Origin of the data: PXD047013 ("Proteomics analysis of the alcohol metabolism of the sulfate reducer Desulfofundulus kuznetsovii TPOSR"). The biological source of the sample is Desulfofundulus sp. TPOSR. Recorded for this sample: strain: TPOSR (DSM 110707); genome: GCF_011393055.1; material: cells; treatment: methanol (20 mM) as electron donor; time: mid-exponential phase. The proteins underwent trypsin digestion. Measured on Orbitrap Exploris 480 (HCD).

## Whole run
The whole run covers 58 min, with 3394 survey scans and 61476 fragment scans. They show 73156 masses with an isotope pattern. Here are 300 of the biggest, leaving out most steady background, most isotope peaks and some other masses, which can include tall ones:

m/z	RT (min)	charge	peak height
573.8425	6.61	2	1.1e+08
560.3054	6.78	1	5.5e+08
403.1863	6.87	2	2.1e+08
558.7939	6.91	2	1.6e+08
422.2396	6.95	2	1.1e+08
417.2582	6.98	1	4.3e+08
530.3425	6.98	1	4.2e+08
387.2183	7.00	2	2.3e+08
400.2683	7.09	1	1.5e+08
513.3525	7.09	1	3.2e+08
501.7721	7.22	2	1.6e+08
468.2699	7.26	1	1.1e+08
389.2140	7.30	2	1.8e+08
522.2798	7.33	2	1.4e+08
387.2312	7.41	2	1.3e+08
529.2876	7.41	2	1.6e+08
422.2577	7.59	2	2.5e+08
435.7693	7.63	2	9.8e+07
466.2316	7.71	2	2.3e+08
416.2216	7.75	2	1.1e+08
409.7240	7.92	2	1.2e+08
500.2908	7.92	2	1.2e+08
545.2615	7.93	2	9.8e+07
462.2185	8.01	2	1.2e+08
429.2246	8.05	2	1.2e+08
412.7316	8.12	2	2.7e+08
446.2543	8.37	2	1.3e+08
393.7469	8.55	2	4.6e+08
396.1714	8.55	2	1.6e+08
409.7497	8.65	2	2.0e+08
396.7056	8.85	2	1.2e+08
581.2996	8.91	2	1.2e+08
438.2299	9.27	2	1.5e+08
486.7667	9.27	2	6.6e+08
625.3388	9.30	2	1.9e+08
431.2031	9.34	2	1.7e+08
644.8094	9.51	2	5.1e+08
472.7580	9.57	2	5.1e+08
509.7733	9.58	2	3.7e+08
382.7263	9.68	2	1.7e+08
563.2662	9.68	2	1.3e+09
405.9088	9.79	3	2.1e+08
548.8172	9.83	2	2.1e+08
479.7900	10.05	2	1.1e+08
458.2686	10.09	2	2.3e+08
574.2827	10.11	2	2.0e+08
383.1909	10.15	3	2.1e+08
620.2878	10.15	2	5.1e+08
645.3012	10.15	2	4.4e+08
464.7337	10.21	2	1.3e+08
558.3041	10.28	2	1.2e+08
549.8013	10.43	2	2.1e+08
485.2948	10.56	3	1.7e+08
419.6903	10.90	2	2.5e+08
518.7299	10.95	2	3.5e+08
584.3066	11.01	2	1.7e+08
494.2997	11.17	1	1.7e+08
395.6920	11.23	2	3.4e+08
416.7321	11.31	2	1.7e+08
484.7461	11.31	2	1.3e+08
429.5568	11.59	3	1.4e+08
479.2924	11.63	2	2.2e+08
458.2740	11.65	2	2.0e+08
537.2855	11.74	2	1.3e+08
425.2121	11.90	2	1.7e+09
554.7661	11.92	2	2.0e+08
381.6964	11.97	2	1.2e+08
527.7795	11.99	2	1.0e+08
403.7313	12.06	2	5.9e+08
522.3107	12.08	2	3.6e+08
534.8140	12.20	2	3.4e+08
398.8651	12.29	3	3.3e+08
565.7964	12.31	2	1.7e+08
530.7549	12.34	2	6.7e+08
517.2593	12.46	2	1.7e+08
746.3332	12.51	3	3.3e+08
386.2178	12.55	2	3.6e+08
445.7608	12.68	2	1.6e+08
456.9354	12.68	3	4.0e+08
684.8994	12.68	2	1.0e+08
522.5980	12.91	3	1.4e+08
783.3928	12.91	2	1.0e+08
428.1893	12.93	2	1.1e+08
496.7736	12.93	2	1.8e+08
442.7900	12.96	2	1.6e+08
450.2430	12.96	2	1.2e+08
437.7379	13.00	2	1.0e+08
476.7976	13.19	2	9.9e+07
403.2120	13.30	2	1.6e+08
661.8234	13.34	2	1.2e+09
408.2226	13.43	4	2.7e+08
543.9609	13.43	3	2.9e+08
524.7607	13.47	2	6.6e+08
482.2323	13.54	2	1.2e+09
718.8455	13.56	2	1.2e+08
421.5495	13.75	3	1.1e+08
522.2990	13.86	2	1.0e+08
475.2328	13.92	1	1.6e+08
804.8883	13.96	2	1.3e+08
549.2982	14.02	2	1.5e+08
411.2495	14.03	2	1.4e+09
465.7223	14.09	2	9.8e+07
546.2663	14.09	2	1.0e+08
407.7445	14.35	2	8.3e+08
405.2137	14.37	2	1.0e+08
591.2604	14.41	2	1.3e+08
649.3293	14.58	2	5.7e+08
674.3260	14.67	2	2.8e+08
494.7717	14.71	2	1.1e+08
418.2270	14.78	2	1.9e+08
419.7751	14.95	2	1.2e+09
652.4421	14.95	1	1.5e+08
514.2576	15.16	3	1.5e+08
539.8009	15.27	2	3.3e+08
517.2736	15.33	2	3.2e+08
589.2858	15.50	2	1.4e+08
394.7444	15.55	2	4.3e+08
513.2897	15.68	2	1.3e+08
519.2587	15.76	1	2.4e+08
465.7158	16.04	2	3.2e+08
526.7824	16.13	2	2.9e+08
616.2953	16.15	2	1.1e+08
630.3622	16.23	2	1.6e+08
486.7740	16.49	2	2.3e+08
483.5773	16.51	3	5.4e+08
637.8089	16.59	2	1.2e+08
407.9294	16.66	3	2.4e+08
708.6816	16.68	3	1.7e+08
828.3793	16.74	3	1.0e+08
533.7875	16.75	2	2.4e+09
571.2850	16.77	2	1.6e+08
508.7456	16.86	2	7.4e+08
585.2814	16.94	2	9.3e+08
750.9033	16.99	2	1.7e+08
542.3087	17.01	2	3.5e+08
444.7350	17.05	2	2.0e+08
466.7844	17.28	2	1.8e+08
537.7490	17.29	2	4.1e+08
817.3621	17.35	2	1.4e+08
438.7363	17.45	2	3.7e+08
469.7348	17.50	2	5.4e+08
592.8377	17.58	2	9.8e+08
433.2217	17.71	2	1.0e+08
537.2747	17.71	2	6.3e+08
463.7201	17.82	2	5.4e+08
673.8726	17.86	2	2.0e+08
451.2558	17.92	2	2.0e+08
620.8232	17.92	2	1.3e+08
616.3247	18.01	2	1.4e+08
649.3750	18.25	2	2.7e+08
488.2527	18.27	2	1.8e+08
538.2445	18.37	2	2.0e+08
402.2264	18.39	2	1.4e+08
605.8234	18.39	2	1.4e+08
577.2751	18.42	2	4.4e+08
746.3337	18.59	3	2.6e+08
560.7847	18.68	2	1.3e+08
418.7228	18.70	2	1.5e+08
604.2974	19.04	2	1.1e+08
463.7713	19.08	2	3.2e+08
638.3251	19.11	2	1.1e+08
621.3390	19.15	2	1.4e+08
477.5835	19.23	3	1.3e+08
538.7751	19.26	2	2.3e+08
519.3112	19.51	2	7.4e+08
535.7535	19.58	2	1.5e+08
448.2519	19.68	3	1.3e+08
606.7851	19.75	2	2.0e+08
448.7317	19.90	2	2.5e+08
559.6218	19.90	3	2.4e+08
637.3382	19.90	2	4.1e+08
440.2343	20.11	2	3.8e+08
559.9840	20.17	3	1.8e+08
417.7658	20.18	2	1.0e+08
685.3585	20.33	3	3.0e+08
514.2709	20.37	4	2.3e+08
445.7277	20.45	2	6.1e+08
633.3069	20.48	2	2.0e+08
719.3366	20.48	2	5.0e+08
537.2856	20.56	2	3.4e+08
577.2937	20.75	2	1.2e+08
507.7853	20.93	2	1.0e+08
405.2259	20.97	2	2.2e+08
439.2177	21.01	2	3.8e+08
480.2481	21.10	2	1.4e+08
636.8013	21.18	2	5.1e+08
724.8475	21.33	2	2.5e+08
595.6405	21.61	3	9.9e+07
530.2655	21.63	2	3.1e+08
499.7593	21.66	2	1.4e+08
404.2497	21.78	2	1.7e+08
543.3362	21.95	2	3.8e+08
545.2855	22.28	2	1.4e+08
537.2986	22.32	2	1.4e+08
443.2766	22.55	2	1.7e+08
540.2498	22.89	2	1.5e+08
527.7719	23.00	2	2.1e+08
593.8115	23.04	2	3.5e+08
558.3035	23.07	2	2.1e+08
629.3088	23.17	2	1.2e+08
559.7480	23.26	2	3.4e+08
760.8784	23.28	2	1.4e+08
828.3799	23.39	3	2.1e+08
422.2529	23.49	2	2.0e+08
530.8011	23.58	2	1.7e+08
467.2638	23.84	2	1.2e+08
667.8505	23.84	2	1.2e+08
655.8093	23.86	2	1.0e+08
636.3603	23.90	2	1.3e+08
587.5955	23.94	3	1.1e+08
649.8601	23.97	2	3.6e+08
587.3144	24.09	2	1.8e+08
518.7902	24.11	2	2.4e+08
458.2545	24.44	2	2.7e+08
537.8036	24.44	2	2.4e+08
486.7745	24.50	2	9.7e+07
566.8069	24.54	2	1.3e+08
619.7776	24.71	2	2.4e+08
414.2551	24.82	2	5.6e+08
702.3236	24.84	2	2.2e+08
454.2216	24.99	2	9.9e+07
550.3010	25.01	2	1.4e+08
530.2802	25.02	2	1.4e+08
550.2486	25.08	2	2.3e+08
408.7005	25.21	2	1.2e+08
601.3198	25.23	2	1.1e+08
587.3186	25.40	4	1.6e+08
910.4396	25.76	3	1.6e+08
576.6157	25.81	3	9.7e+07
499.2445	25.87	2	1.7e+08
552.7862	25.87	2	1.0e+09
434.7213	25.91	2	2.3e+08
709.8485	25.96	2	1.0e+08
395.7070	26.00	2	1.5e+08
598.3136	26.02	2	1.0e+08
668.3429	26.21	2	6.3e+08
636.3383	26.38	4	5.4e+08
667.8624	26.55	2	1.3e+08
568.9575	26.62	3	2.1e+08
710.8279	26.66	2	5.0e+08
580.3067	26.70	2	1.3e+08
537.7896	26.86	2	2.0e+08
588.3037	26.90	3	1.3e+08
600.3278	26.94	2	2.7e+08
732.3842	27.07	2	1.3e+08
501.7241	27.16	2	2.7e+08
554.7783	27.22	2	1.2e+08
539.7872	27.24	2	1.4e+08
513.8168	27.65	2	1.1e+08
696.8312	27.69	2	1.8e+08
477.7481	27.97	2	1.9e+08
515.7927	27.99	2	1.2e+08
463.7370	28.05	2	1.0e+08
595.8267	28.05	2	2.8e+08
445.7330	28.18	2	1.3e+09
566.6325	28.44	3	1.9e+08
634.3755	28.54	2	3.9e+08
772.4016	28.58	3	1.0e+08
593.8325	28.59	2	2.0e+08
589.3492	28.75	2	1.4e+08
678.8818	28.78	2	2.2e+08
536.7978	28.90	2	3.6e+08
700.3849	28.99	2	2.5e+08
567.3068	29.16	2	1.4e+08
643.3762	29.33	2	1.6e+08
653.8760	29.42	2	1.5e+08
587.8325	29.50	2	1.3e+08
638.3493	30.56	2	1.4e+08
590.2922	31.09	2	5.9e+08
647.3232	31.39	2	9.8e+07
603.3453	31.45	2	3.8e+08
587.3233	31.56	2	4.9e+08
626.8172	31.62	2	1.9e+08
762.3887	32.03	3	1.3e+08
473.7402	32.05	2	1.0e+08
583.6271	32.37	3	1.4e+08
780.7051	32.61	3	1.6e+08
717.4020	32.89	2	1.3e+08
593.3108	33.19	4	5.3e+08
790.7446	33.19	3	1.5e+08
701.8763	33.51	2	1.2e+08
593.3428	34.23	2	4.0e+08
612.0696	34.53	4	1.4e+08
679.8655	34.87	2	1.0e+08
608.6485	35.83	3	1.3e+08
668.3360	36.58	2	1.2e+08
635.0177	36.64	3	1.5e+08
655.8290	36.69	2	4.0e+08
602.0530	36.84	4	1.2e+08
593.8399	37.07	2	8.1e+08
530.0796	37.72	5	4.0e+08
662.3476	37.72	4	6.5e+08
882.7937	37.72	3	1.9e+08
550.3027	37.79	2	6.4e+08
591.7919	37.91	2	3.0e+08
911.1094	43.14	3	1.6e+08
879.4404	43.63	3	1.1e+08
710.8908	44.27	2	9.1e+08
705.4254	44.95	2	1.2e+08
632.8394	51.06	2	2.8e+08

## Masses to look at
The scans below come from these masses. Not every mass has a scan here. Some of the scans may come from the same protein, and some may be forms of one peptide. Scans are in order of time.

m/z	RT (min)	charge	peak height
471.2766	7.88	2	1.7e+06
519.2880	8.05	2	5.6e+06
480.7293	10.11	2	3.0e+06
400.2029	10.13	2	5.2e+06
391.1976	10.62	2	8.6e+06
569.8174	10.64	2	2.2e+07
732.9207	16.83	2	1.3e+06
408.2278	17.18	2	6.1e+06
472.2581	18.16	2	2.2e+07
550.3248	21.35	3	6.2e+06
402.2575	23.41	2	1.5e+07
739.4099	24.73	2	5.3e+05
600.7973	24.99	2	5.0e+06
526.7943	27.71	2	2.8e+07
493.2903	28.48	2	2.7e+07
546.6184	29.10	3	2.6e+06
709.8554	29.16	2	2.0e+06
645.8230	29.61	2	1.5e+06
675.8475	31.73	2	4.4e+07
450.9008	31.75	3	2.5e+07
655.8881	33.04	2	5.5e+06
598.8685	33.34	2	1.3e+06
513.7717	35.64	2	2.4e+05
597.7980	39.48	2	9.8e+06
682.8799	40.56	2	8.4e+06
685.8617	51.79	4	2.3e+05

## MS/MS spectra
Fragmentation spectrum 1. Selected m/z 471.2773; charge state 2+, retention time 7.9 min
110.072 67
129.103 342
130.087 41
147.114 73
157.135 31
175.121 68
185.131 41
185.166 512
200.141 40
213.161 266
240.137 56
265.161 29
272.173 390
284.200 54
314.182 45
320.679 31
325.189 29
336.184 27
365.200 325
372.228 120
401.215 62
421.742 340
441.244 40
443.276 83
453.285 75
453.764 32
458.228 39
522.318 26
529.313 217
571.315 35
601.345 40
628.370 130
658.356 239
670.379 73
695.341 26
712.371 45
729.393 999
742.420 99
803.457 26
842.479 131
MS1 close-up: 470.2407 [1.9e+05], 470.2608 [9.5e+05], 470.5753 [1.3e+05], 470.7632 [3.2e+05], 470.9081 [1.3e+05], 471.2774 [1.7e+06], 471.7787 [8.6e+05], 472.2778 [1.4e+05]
Sequence: VLAEKEPR - 0.99
Fragment matches: int(LA-CO) 157.135; y1 175.121; int(LA) 185.131; a2 185.166; b2 213.161; y4++ 265.161; y2 272.173; b3 284.200; y5-H2O++ 320.679; y6++ 365.200; y3 401.215; y7++ 421.742; int(AEKE) 458.228; y4 529.313; y5 658.356; b6 670.379; y6-NH3 712.371; y6 729.393; y7 842.479

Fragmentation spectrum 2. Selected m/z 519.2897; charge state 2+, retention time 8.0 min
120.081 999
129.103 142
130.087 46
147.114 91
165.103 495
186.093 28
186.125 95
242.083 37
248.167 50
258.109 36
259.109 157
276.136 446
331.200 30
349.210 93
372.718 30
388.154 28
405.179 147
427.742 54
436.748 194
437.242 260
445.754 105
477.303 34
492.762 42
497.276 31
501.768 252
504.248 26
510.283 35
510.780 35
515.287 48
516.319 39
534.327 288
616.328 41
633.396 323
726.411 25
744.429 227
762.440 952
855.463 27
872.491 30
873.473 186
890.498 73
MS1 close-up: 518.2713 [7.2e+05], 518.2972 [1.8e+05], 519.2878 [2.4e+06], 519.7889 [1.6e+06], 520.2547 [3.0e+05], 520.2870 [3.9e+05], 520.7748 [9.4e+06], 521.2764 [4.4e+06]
Sequence: FQEVGKTTK - 0.99
Fragment matches: imm(F) 120.081; y1-H2O 129.103; y1-NH3 130.087; y1 147.114; int(GK) 186.125; int(QE) 258.109; b2-NH3 259.109; b2 276.136; y3-H2O 331.200; y3 349.210; y7-H2O++ 372.718; b3-NH3 388.154; b3 405.179; y8-H2O++ 436.748; y8-NH3++ 437.242; y8++ 445.754; y4 477.303; b4 504.248; prec-H2O++ 510.283; prec-NH3++ 510.780; y5-H2O 516.319; y5 534.327; y6 633.396; y7-H2O 744.429; y7 762.440; y8-H2O 872.491; y8-NH3 873.473; y8 890.498

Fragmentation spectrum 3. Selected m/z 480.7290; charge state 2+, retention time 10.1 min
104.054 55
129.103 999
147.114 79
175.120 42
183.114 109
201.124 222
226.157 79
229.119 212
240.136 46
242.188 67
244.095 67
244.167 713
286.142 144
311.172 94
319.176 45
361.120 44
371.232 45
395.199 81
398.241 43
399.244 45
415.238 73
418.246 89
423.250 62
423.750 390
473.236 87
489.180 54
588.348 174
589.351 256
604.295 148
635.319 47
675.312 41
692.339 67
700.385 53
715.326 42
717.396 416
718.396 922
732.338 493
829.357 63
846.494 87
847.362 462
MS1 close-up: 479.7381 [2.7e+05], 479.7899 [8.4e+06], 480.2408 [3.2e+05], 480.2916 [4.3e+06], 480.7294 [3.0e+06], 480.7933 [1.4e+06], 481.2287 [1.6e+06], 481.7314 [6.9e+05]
Sequence: LDGAMNDPK - 0.99
Fragment matches: imm(M) 104.054; y1-H2O 129.103; y1 147.114; a2 201.124; y2-H2O 226.157; b2 229.119; int(DGA) 244.095; y2 244.167; b3 286.142; int(MND) 361.120; y4 473.236; y6 675.312; y7 732.338; y8-H2O 829.357; y8 847.362

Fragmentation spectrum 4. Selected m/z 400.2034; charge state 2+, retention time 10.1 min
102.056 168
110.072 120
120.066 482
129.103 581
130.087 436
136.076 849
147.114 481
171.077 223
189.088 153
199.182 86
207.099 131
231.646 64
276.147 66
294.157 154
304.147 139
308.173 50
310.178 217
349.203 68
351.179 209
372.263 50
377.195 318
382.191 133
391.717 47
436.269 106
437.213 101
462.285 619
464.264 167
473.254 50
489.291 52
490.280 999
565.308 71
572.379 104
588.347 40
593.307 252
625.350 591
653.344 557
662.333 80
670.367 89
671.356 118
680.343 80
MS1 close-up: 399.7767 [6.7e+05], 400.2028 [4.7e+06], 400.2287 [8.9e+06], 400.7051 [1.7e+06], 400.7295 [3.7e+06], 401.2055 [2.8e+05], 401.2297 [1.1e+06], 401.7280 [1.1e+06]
Sequence: GVHGIEST - 0.99
Fragment matches: y1-H2O 102.056; imm(H) 110.072; y1 120.066; a2 129.103; y2-H2O 189.088; y2 207.099; b3-H2O 276.147; b3 294.157; int(HGI) 308.173; b4 351.179; a5 436.269; int(HGIE) 437.213; b5 464.264; a6 565.308; b6 593.307; b7-H2O 662.333; b7 680.343

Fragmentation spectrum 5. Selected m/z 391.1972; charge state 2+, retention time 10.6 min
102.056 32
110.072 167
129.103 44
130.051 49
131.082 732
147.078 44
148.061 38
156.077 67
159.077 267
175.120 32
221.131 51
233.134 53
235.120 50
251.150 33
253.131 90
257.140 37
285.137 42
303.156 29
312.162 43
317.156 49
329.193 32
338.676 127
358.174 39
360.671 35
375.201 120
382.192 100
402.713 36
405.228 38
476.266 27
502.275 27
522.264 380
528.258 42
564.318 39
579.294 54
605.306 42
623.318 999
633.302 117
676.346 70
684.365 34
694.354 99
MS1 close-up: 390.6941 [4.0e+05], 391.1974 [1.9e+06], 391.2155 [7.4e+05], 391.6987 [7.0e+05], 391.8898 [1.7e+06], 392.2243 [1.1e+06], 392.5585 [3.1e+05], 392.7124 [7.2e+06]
Sequence: SATFRAE - 0.99
Fragment matches: imm(E) 102.056; y1-H2O 130.051; a2 131.082; y1 148.061; b2 159.077; y5-H2O++ 303.156; y5++ 312.162; y6-H2O++ 338.676; y3-NH3 358.174; y3 375.201; prec-H2O++ 382.192; int(TFR) 405.228; int(ATFR) 476.266; y4 522.264; y5-H2O 605.306; y5 623.318; y6-H2O 676.346; y6 694.354

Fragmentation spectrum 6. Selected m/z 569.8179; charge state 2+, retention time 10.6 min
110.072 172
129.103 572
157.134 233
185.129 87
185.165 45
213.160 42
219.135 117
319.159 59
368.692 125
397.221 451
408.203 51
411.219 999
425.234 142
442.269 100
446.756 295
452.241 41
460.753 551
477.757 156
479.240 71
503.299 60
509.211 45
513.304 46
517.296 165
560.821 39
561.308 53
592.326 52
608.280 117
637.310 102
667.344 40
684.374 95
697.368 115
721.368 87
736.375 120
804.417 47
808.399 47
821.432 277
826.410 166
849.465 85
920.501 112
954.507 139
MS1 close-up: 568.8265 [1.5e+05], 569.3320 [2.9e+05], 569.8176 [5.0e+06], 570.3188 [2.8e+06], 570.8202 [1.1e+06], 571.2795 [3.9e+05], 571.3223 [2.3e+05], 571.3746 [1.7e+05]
Sequence: ALKEAGNHVIS - 0.99
Fragment matches: imm(H) 110.072; a2 157.134; b2 185.129; int(VI-CO) 185.165; int(VI) 213.160; y2 219.135; int(GNHV) 408.203; b8++ 411.219; b4 442.269; b9-NH3++ 452.241; b9++ 460.753; y9++ 477.757; b5 513.304; b10++ 517.296; prec-NH3++ 561.308; b7-NH3 667.344; b7 684.374; y7 697.368; y8-H2O 808.399; b8 821.432; y8 826.410; b9 920.501; y9 954.507

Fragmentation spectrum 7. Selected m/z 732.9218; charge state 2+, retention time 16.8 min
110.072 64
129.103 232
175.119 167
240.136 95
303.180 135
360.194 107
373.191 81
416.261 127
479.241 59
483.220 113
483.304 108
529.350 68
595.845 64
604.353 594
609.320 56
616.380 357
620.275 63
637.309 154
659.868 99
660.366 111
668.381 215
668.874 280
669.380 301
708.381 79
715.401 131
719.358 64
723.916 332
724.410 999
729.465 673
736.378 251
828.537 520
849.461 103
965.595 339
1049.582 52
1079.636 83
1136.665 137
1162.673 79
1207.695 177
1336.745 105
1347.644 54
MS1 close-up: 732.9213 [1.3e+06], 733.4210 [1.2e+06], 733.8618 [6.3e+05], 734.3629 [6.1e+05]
Sequence: KEAGNHVISIIGAR - 0.99
Fragment matches: imm(H) 110.072; y1 175.119; b2-H2O 240.136; y3 303.180; y4 416.261; b5-NH3 483.220; y9++ 483.304; y5 529.350; y12-NH3++ 595.845; y12++ 604.353; y6 616.380; b6-NH3 620.275; b6 637.309; y13-H2O++ 659.868; y13-NH3++ 660.366; y13++ 668.874; y13++ isotope 669.380; a7 708.381; b7-NH3 719.358; prec-H2O++ 723.916; prec-NH3++ 724.410; y7 729.465; b7 736.378; y8 828.537; b8 849.461; y9 965.595; b10 1049.582; y10 1079.636; y11 1136.665; b11 1162.673; y12 1207.695; y13 1336.745

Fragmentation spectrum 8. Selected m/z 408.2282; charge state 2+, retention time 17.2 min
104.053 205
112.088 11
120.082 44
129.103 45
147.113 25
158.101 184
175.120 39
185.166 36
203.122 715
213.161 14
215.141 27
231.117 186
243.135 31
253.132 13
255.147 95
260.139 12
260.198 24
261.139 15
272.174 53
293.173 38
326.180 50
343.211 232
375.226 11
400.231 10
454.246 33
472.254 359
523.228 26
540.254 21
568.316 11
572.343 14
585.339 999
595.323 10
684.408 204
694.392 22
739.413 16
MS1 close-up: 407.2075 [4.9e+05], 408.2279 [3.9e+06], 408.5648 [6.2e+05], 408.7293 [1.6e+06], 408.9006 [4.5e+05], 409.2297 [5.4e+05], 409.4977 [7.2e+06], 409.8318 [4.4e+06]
Sequence: MVIEAPR - 0.99
Fragment matches: imm(M) 104.053; imm(R-NH3) 112.088; y1 175.120; int(VI-CO) 185.166; a2 203.122; int(VI) 213.161; int(IE-CO) 215.141; b2 231.117; int(IE) 243.135; y2-NH3 255.147; y2 272.174; y5++ 293.173; y3-NH3 326.180; y3 343.211; y4-H2O 454.246; y4 472.254; y5-NH3 568.316; y5 585.339; y6 684.408

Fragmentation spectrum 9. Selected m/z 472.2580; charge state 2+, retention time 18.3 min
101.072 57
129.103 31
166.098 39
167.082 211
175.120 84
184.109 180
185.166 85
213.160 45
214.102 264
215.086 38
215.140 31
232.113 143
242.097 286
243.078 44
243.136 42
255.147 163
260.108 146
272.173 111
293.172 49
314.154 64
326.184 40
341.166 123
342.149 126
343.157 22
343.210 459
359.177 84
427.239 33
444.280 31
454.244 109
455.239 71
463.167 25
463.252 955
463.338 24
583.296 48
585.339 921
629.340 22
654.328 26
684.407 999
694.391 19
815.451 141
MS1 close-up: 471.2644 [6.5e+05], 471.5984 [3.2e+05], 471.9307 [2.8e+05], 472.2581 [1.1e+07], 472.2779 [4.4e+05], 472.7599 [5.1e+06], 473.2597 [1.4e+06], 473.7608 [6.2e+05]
Against scan 8, the neutral mass is about 128.06 Da heavier. The peaks in common include scan 8's y1, y2, y3, y5, y5++ and y6. Moved by the same mass: that scan's b2 to 359.177 (b3 here).
Sequence: QMVIEAPR - 0.99
Fragment matches: a1 101.072; y1 175.120; int(VI-CO) 185.166; int(VI) 213.160; int(IE-CO) 215.140; a2 232.113; b2-H2O 242.097; b2-NH3 243.078; int(IE) 243.136; y2-NH3 255.147; b2 260.108; y2 272.173; y5++ 293.172; y3-NH3 326.184; b3-H2O 341.166; b3-NH3 342.149; y3 343.210; b3 359.177; y4-H2O 454.244; b4-NH3 455.239; prec-H2O++ 463.252; b5-H2O 583.296; y5 585.339; b6-H2O 654.328; y6 684.407; y7 815.451

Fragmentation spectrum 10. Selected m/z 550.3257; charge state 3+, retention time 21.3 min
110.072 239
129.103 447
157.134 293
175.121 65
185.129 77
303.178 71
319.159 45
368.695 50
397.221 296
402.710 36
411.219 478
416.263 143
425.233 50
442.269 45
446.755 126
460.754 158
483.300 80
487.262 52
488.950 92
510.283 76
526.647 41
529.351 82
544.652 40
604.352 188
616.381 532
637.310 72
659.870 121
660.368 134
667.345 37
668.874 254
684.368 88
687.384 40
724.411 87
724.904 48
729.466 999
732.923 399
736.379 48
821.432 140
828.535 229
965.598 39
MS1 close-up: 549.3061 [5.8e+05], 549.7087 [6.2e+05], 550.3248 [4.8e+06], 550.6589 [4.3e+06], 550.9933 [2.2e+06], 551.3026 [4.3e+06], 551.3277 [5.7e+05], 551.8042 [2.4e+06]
Compared with scan 7, this peptide measures about 184.13 Da heavier. Shared peaks include scan 7's y5, y6, y7, y8, y9, y9++, y12++ and y13++. Moved by the same mass: that scan's b6 to 821.432 (b8 here).
Sequence: ALKEAGNHVISIIGAR - 0.99
Fragment matches: imm(H) 110.072; a2 157.134; y1 175.121; b2 185.129; y3 303.178; b8-NH3++ 402.710; b8++ 411.219; y4 416.263; b4 442.269; b9++ 460.754; y9++ 483.300; y14+++ 488.950; y15+++ 526.647; y5 529.351; prec-NH3+++ 544.652; y12++ 604.352; y6 616.381; y13-H2O++ 659.870; y13-H2O++ isotope 660.368; b7-NH3 667.345; y13++ 668.874; b7 684.368; y14-NH3++ 724.411; y7 729.466; y14++ 732.923; b8 821.432; y8 828.535; y9 965.598

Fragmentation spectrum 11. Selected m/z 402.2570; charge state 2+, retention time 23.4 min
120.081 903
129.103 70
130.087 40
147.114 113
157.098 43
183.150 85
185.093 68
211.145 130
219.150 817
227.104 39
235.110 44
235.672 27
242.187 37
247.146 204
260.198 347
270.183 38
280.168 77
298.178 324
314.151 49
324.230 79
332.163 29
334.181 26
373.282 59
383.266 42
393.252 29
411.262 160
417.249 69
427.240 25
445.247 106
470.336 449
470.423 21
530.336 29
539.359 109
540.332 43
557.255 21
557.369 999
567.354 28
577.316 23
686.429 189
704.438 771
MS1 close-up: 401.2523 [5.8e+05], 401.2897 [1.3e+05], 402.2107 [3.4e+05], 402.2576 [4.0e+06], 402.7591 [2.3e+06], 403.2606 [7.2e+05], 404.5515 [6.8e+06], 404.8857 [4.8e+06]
Sequence: VFSPIIK - 0.99
Fragment matches: imm(F) 120.081; y1-H2O 129.103; y1-NH3 130.087; y1 147.114; int(SP-CO) 157.098; int(PI-CO) 183.150; int(SP) 185.093; int(PI) 211.145; a2 219.150; int(FS) 235.110; y4++ 235.672; y2-H2O 242.187; b2 247.146; y2 260.198; y5-H2O++ 270.183; int(SPI-H2O) 280.168; int(SPI) 298.178; int(FSP-H2O) 314.151; int(PII) 324.230; int(FSP) 332.163; b3 334.181; y3 373.282; prec-H2O++ 393.252; int(SPII) 411.262; int(FSPI) 445.247; y4 470.336; y5-H2O 539.359; y5 557.369; y6-H2O 686.429; y6 704.438

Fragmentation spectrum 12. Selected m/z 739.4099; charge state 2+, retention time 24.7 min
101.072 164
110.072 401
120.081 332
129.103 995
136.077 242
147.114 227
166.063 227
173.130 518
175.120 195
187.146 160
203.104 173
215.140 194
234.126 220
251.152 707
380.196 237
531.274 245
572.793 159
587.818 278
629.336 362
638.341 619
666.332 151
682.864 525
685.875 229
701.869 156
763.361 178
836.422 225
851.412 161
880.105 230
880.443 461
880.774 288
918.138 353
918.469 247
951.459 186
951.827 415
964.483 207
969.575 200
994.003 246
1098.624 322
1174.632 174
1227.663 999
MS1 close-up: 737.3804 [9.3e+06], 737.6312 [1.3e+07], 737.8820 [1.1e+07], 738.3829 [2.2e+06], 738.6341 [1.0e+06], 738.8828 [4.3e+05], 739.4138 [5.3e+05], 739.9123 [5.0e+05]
Sequence: IHEEGERIPLTIA - 0.99
Fragment matches: imm(H) 110.072; int(LT-CO) 187.146; int(LT) 215.140; b2 251.152; b3 380.196; b9++ 531.274; b10++ 587.818; b11-H2O++ 629.336; b11++ 638.341; y12++ 682.864; b12-H2O++ 685.875; b7 851.412; b8 964.483; y9 969.575; y10 1098.624; b10 1174.632; y11 1227.663

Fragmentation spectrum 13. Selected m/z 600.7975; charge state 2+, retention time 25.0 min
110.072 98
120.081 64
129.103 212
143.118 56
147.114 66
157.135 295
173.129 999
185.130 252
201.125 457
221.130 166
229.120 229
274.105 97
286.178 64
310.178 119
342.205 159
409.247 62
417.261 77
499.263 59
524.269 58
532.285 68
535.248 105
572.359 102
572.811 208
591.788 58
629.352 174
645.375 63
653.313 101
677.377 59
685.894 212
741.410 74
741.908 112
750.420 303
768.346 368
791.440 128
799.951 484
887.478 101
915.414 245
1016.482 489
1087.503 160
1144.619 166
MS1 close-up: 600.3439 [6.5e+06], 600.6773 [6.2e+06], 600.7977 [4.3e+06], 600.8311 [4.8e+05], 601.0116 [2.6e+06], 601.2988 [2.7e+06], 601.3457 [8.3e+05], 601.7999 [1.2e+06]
Sequence: LATFDEDVYK - 0.99
Fragment matches: imm(F) 120.081; y1-H2O 129.103; y1 147.114; a2 157.135; b2 185.130; b3 286.178; y2 310.178; y3 409.247; y4 524.269; y9-H2O++ 535.248; prec-H2O++ 591.788; y5 653.313; y6 768.346; y7 915.414; y9 1087.503

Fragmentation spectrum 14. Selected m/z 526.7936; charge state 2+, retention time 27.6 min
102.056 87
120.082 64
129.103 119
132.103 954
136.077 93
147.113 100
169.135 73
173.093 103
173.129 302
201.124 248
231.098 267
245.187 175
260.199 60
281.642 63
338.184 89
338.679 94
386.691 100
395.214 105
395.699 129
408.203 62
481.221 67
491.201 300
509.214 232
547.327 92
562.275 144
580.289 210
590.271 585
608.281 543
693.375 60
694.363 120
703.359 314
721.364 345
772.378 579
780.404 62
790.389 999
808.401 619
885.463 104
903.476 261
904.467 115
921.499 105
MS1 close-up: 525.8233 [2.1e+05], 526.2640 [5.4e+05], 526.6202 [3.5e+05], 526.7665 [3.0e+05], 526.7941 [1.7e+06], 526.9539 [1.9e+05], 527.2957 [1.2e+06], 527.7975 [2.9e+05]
Sequence: EAGNHVISII - 0.99
Fragment matches: a1 102.056; y1 132.103; a2 173.093; int(IS-CO) 173.129; int(IS) 201.124; y2 245.187; b8-H2O++ 395.699; int(GNHV) 408.203; a5 481.221; b5-H2O 491.201; b5 509.214; a6 580.289; b6-H2O 590.271; b6 608.281; a7 693.375; b7-H2O 703.359; b7 721.364; a8 780.404; b8-H2O 790.389; b8 808.401; b9-H2O 903.476

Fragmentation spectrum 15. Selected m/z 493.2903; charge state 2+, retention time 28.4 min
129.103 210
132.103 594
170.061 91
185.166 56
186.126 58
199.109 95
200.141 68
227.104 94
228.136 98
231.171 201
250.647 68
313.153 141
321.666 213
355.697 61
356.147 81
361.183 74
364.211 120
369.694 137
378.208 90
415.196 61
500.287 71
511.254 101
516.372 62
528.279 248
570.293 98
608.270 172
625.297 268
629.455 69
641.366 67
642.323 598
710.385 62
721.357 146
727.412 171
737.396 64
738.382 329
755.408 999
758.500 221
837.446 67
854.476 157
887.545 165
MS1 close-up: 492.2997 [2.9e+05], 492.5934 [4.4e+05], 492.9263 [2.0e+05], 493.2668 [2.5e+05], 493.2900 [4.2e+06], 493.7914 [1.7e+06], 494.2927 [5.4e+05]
Sequence: GKDNINLVL - 0.99
Fragment matches: y1 132.103; b2 186.126; int(NI-CO) 200.141; int(NI) 228.136; y2 231.171; b6-NH3++ 313.153; b6++ 321.666; b7-NH3++ 369.694; b7++ 378.208; b4 415.196; a5 500.287; b5-NH3 511.254; b5 528.279; b6-NH3 625.297; b6 642.323; a7 727.412; b7-H2O 737.396; b7-NH3 738.382; b7 755.408; b8-NH3 837.446; b8 854.476

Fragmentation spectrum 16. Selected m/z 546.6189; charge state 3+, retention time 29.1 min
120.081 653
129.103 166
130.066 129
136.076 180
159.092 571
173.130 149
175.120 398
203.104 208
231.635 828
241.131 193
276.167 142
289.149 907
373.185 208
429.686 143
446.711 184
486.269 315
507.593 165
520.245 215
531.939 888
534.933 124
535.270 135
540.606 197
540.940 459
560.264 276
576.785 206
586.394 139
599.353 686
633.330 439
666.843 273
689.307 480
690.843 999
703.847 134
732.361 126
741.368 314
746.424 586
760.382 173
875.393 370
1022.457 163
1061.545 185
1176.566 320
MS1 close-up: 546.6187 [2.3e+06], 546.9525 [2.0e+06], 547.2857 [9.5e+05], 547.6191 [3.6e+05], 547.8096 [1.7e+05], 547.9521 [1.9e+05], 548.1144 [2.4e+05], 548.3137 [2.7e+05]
Sequence: TRDLLFWEDRMR - 0.90
Fragment matches: imm(F) 120.081; imm(W) 159.092; y1 175.120; y3++ 231.635; b2-NH3 241.131; y4++ 289.149; b3 373.185; y6++ 446.711; b4 486.269; y7++ 520.245; prec-H2O+++ 540.606; prec-NH3+++ 540.940; y4-NH3 560.264; y8++ 576.785; b5 599.353; y9++ 633.330; b10++ 666.843; y5-NH3 689.307; y10++ 690.843; b11++ 732.361; b6 746.424; y11-NH3++ 760.382; y6-NH3 875.393; y7-NH3 1022.457; b8 1061.545; b9 1176.566

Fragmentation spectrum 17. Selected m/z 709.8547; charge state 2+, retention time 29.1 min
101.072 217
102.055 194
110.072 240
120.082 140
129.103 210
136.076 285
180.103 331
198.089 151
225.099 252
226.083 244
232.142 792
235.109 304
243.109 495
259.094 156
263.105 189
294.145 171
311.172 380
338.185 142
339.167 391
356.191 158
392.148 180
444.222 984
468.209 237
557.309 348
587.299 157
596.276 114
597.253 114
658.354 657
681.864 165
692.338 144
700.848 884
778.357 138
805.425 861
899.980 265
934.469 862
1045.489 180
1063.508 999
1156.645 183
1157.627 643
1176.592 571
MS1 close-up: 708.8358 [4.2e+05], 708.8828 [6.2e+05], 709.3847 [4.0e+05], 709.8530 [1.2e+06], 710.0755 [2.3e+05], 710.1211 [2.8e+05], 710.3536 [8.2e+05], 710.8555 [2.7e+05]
Sequence: QNIEEFTLPDGR - 0.99
Fragment matches: a1 101.072; imm(E) 102.055; imm(F) 120.082; b2-H2O 225.099; b2-NH3 226.083; y2 232.142; b2 243.109; int(EE) 259.094; b3-H2O 338.185; b3-NH3 339.167; b3 356.191; y4 444.222; b4-NH3 468.209; y5 557.309; b5-H2O 596.276; b5-NH3 597.253; y6 658.354; prec-H2O++ 700.848; y7 805.425; y8 934.469; y9-H2O 1045.489; y9 1063.508; y10 1176.592

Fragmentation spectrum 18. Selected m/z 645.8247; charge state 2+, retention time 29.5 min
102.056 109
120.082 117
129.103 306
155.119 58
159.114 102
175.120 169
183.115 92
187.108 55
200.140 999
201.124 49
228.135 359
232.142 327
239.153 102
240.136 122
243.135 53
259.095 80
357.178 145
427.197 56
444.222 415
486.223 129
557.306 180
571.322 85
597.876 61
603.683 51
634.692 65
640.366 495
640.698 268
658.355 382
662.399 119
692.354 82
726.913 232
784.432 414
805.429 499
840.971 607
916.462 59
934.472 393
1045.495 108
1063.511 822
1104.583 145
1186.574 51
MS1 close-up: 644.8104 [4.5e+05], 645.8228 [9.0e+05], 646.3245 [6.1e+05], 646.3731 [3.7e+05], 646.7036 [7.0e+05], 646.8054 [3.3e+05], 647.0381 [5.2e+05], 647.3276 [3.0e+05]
Relative to scan 17, this peptide measures about 128.06 Da lighter. Shared peaks include that scan's y2, y4, y5, y6, y7, y8 and y9. Moved by the same mass: that scan's b3 to 228.135 (b2 here).
Sequence: NIEEFTLPDGR - 0.99
Fragment matches: imm(E) 102.056; imm(F) 120.082; y1 175.120; a2 200.140; b2 228.135; y2 232.142; int(IE) 243.135; int(EE) 259.095; b3 357.178; y4-NH3 427.197; y4 444.222; b4 486.223; y5 557.306; y6 658.355; y7 805.429; y8-H2O 916.462; y8 934.472; y9-H2O 1045.495; y9 1063.511

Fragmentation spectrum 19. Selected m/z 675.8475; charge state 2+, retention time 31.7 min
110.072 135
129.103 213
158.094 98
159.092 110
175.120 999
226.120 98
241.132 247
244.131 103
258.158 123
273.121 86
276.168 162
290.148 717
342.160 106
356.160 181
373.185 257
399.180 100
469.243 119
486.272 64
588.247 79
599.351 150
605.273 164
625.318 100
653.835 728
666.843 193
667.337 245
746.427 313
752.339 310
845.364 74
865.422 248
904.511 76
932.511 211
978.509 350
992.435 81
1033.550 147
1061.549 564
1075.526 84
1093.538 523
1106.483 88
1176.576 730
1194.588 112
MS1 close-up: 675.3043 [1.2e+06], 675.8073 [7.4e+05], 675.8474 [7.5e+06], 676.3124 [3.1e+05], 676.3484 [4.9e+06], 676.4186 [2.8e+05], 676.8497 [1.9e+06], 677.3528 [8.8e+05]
Compared with scan 16, this peptide measures about 287.15 Da lighter. Recurring here: that scan's b3, b4, b5, b6, b8, b9 and y1.
Sequence: TRDLLFWEDR - 0.99
Fragment matches: y1-NH3 158.094; imm(W) 159.092; y1 175.120; b2-NH3 241.132; b2 258.158; y2-NH3 273.121; y2 290.148; b3-NH3 356.160; b3 373.185; b4-NH3 469.243; b4 486.272; y4-NH3 588.247; b5 599.351; y4 605.273; y9++ 625.318; prec-H2O++ 666.843; prec-NH3++ 667.337; b6 746.427; y5 752.339; y6 865.422; a7 904.511; b7 932.511; y7 978.509; a8 1033.550; b8 1061.549; y8-H2O 1075.526; y8 1093.538; b9 1176.576

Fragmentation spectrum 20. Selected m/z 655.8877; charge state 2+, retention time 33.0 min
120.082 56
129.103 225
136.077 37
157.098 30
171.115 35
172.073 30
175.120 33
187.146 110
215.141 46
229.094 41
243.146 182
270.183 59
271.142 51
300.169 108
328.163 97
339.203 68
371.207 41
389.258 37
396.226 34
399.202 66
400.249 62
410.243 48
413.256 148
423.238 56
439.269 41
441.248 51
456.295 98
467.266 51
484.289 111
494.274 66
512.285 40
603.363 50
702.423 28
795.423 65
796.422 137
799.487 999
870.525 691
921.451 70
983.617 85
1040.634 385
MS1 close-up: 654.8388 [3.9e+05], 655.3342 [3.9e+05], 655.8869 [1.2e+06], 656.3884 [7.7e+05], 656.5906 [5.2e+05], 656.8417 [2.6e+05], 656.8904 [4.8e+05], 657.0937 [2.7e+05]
Sequence: GGGVGIAPVFPIAR - 0.99
Fragment matches: imm(F) 120.082; int(GV-CO) 129.103; int(GV) 157.098; int(GI) 171.115; b3 172.073; y1 175.120; a4 243.146; int(VGI) 270.183; b4 271.142; a5 300.169; b5 328.163; int(GIAP) 339.203; y7++ 400.249; a6 413.256; b6-H2O 423.238; y4-NH3 439.269; b6 441.248; y4 456.295; a7 484.289; b7-H2O 494.274; b7 512.285; y5 603.363; y7 799.487; y8 870.525; y9 983.617; y10 1040.634

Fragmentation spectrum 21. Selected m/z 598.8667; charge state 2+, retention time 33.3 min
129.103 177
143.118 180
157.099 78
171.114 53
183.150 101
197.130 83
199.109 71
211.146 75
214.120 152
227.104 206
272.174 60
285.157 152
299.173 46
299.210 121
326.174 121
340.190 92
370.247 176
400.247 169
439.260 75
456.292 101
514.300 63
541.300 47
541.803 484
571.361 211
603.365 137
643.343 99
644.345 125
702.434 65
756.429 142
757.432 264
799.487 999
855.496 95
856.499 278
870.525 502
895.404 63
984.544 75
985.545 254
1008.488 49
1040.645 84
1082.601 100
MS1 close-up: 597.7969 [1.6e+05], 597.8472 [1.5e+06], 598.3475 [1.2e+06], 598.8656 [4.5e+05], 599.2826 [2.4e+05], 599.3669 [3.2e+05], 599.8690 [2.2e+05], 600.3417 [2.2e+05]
Compared with scan 20, the neutral mass is about 114.04 Da lighter. Shared peaks include that scan's y4, y5, y7, y7++ and y8. Shifted by that mass: that scan's b4 to 157.099 (b2 here), b5 to 214.120 (b3 here).
Sequence: GVGIAPVFPIAR - 0.99
Fragment matches: a2 129.103; b2 157.099; b3 214.120; y7++ 400.247; y4 456.292; y5 603.365; y6 702.434; y7 799.487; y8 870.525

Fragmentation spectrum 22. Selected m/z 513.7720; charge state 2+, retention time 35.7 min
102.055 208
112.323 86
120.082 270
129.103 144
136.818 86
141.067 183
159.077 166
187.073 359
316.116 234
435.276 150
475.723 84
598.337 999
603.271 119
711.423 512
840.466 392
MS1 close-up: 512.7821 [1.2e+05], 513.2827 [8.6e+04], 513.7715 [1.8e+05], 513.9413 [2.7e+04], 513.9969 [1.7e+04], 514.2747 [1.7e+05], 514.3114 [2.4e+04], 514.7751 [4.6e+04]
Sequence: ADEIYRFL - 0.98
Fragment matches: imm(E) 102.055; imm(F) 120.082; a2 159.077; b2 187.073; b3 316.116; y3 435.276; y4 598.337; y5 711.423; y6 840.466

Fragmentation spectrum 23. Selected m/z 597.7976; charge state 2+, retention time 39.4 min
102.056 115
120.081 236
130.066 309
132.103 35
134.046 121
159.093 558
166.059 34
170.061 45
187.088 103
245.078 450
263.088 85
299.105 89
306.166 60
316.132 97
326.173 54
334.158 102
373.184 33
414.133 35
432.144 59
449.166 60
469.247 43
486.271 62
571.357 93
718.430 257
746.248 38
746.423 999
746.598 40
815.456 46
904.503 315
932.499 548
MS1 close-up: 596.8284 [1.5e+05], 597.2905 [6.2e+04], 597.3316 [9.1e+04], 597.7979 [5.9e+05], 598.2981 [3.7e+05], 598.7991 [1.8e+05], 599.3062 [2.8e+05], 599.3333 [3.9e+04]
Compared with scan 19, this peptide measures about 156.10 Da lighter. Recurring here: scan 19's b3, b4, b6 and b7. Moved by the same mass: scan 19's y2 to 134.046 (y1 here), y4 to 449.166 (y3 here).
Sequence: TRDLLFWED - 0.99
Fragment matches: imm(E) 102.056; imm(F) 120.081; y1 134.046; imm(W) 159.093; y2-H2O 245.078; y2 263.088; int(WE) 316.132; int(FW) 334.158; b3 373.184; y3 449.166; b4-NH3 469.247; b4 486.271; a6 718.430; b6 746.423; a7 904.503; b7 932.499

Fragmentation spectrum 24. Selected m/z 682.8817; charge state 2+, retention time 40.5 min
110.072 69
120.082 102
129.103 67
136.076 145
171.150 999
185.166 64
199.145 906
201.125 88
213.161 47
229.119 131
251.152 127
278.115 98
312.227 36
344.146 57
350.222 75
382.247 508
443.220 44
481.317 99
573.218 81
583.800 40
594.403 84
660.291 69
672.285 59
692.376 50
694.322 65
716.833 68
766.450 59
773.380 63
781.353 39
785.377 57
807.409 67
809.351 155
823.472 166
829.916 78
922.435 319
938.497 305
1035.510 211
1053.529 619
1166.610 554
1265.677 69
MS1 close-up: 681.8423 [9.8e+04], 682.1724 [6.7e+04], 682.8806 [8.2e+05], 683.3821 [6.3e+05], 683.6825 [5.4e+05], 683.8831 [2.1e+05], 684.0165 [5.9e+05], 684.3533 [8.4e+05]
Sequence: VVIDDGGDLVHLL - 0.99
Fragment matches: imm(H) 110.072; a2 171.150; int(VI-CO) 185.166; b2 199.145; int(ID-CO) 201.125; int(VI) 213.161; int(ID) 229.119; int(HL) 251.152; b3 312.227; int(IDD) 344.146; int(LVH) 350.222; y3 382.247; y4 481.317; y5 594.403; y7 766.450; y8 823.472; y9 938.497; y10-H2O 1035.510; y10 1053.529; y11 1166.610; y12 1265.677

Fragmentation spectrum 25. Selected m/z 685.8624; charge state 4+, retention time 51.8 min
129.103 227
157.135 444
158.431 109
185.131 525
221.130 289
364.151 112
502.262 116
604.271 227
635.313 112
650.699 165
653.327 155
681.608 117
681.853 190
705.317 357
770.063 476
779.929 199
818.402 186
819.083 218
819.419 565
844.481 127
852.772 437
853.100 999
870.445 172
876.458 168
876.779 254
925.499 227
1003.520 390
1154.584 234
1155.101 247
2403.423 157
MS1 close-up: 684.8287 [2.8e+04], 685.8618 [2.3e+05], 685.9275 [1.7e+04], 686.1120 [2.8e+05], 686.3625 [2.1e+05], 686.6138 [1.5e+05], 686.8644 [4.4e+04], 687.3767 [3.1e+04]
Sequence: LATFDEDVYKSLELIGKITGNEER - 0.99
Fragment matches: a2 157.135; b2 185.131; int(TFD) 364.151; y9++ 502.262; y5 604.271; b11++ 635.313; prec-NH3++++ 681.608; prec-NH3++++ isotope 681.853; y6 705.317; b21+++ 770.063; y14++ 779.929; y7 818.402; y21+++ 819.083; y21+++ isotope 819.419; y22+++ 852.772; y22+++ isotope 853.100; y23+++ 876.458; y16++ 925.499; y9 1003.520; y20++ 1154.584

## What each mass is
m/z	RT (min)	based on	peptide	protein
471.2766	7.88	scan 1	VLAEKEPR	TIGR02677 family protein (A0A1M6IP85)
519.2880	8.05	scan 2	FQEVGKTTK	Ferredoxin--NADP+ reductase (A0A1M6I5J4)
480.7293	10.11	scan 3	LDGAMNDPK	histidine kinase (A0A1M6CFJ7)
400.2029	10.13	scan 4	GVHGIEST	ABC transporter substrate-binding protein (A0A6N7IQL4)
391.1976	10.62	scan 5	SATFRAE	Ferredoxin--NADP+ reductase (A0A1M6I5J4)
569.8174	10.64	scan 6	ALKEAGNHVIS	Ferredoxin--NADP+ reductase (A0A1M6I5J4)
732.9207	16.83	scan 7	KEAGNHVISIIGAR	Ferredoxin--NADP+ reductase (A0A1M6I5J4)
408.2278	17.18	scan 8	MVIEAPR	Ferredoxin--NADP+ reductase (A0A1M6I5J4)
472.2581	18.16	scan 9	QMVIEAPR	Ferredoxin--NADP+ reductase (A0A1M6I5J4)
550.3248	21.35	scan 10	ALKEAGNHVISIIGAR	Ferredoxin--NADP+ reductase (A0A1M6I5J4)
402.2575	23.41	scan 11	VFSPIIK	Ferredoxin--NADP+ reductase (A0A1M6I5J4)
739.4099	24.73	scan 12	IHEEGERIPLTIA	Ferredoxin--NADP+ reductase (A0A1M6I5J4)
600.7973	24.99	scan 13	LATFDEDVYK	ABC transporter substrate-binding protein (A0A6N7IQL4)
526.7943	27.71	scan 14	EAGNHVISII	Ferredoxin--NADP+ reductase (A0A1M6I5J4)
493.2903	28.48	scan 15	GKDNINLVL	Ferredoxin--NADP+ reductase (A0A1M6I5J4)
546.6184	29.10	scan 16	TRDLLFWEDRMR	Ferredoxin--NADP+ reductase (A0A1M6I5J4)
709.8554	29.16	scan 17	QNIEEFTLPDGR	ahcY
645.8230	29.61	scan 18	NIEEFTLPDGR	ahcY
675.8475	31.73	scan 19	TRDLLFWEDR	Ferredoxin--NADP+ reductase (A0A1M6I5J4)
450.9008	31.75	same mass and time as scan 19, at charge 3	TRDLLFWEDR	Ferredoxin--NADP+ reductase (A0A1M6I5J4)
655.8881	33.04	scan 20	GGGVGIAPVFPIAR	Ferredoxin--NADP+ reductase (A0A1M6I5J4)
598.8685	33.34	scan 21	GVGIAPVFPIAR	Ferredoxin--NADP+ reductase (A0A1M6I5J4)
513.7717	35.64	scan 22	ADEIYRFL	ABC transporter substrate-binding protein (A0A6N7IQL4)
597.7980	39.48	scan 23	TRDLLFWED	Ferredoxin--NADP+ reductase (A0A1M6I5J4)
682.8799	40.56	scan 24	VVIDDGGDLVHLL	ahcY
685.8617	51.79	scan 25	LATFDEDVYKSLELIGKITGNEER	a variant or close relative of ABC transporter substrate-binding protein (A0A6N7IQL4)

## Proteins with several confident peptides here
- Scans 2, 5, 6, 7, 8, 9, 10, 11, 12, 14, 15, 16, 19, 20, 21 and 23: 16 peptides of Ferredoxin--NADP+ reductase (SAMN02745219_02205, A0A1M6I5J4, Desulfofundulus thermosubterraneus). These scans cover residues 9-23, 38-50, 63-71, 105-146, 179-187 and 259-265 of its 283 residues.
- Scans 4, 13, 22 and 25: 4 peptides of ABC transporter substrate-binding protein (GFC01_06305, A0A6N7IQL4, Desulfofundulus thermobenzoicus) or of its close relatives.
- Scans 17, 18 and 24: 3 peptides of Adenosylhomocysteinase (ahcY, A0A6N7IP92, Desulfofundulus thermobenzoicus). These scans cover residues 121-133 and 317-328 of its 424 residues.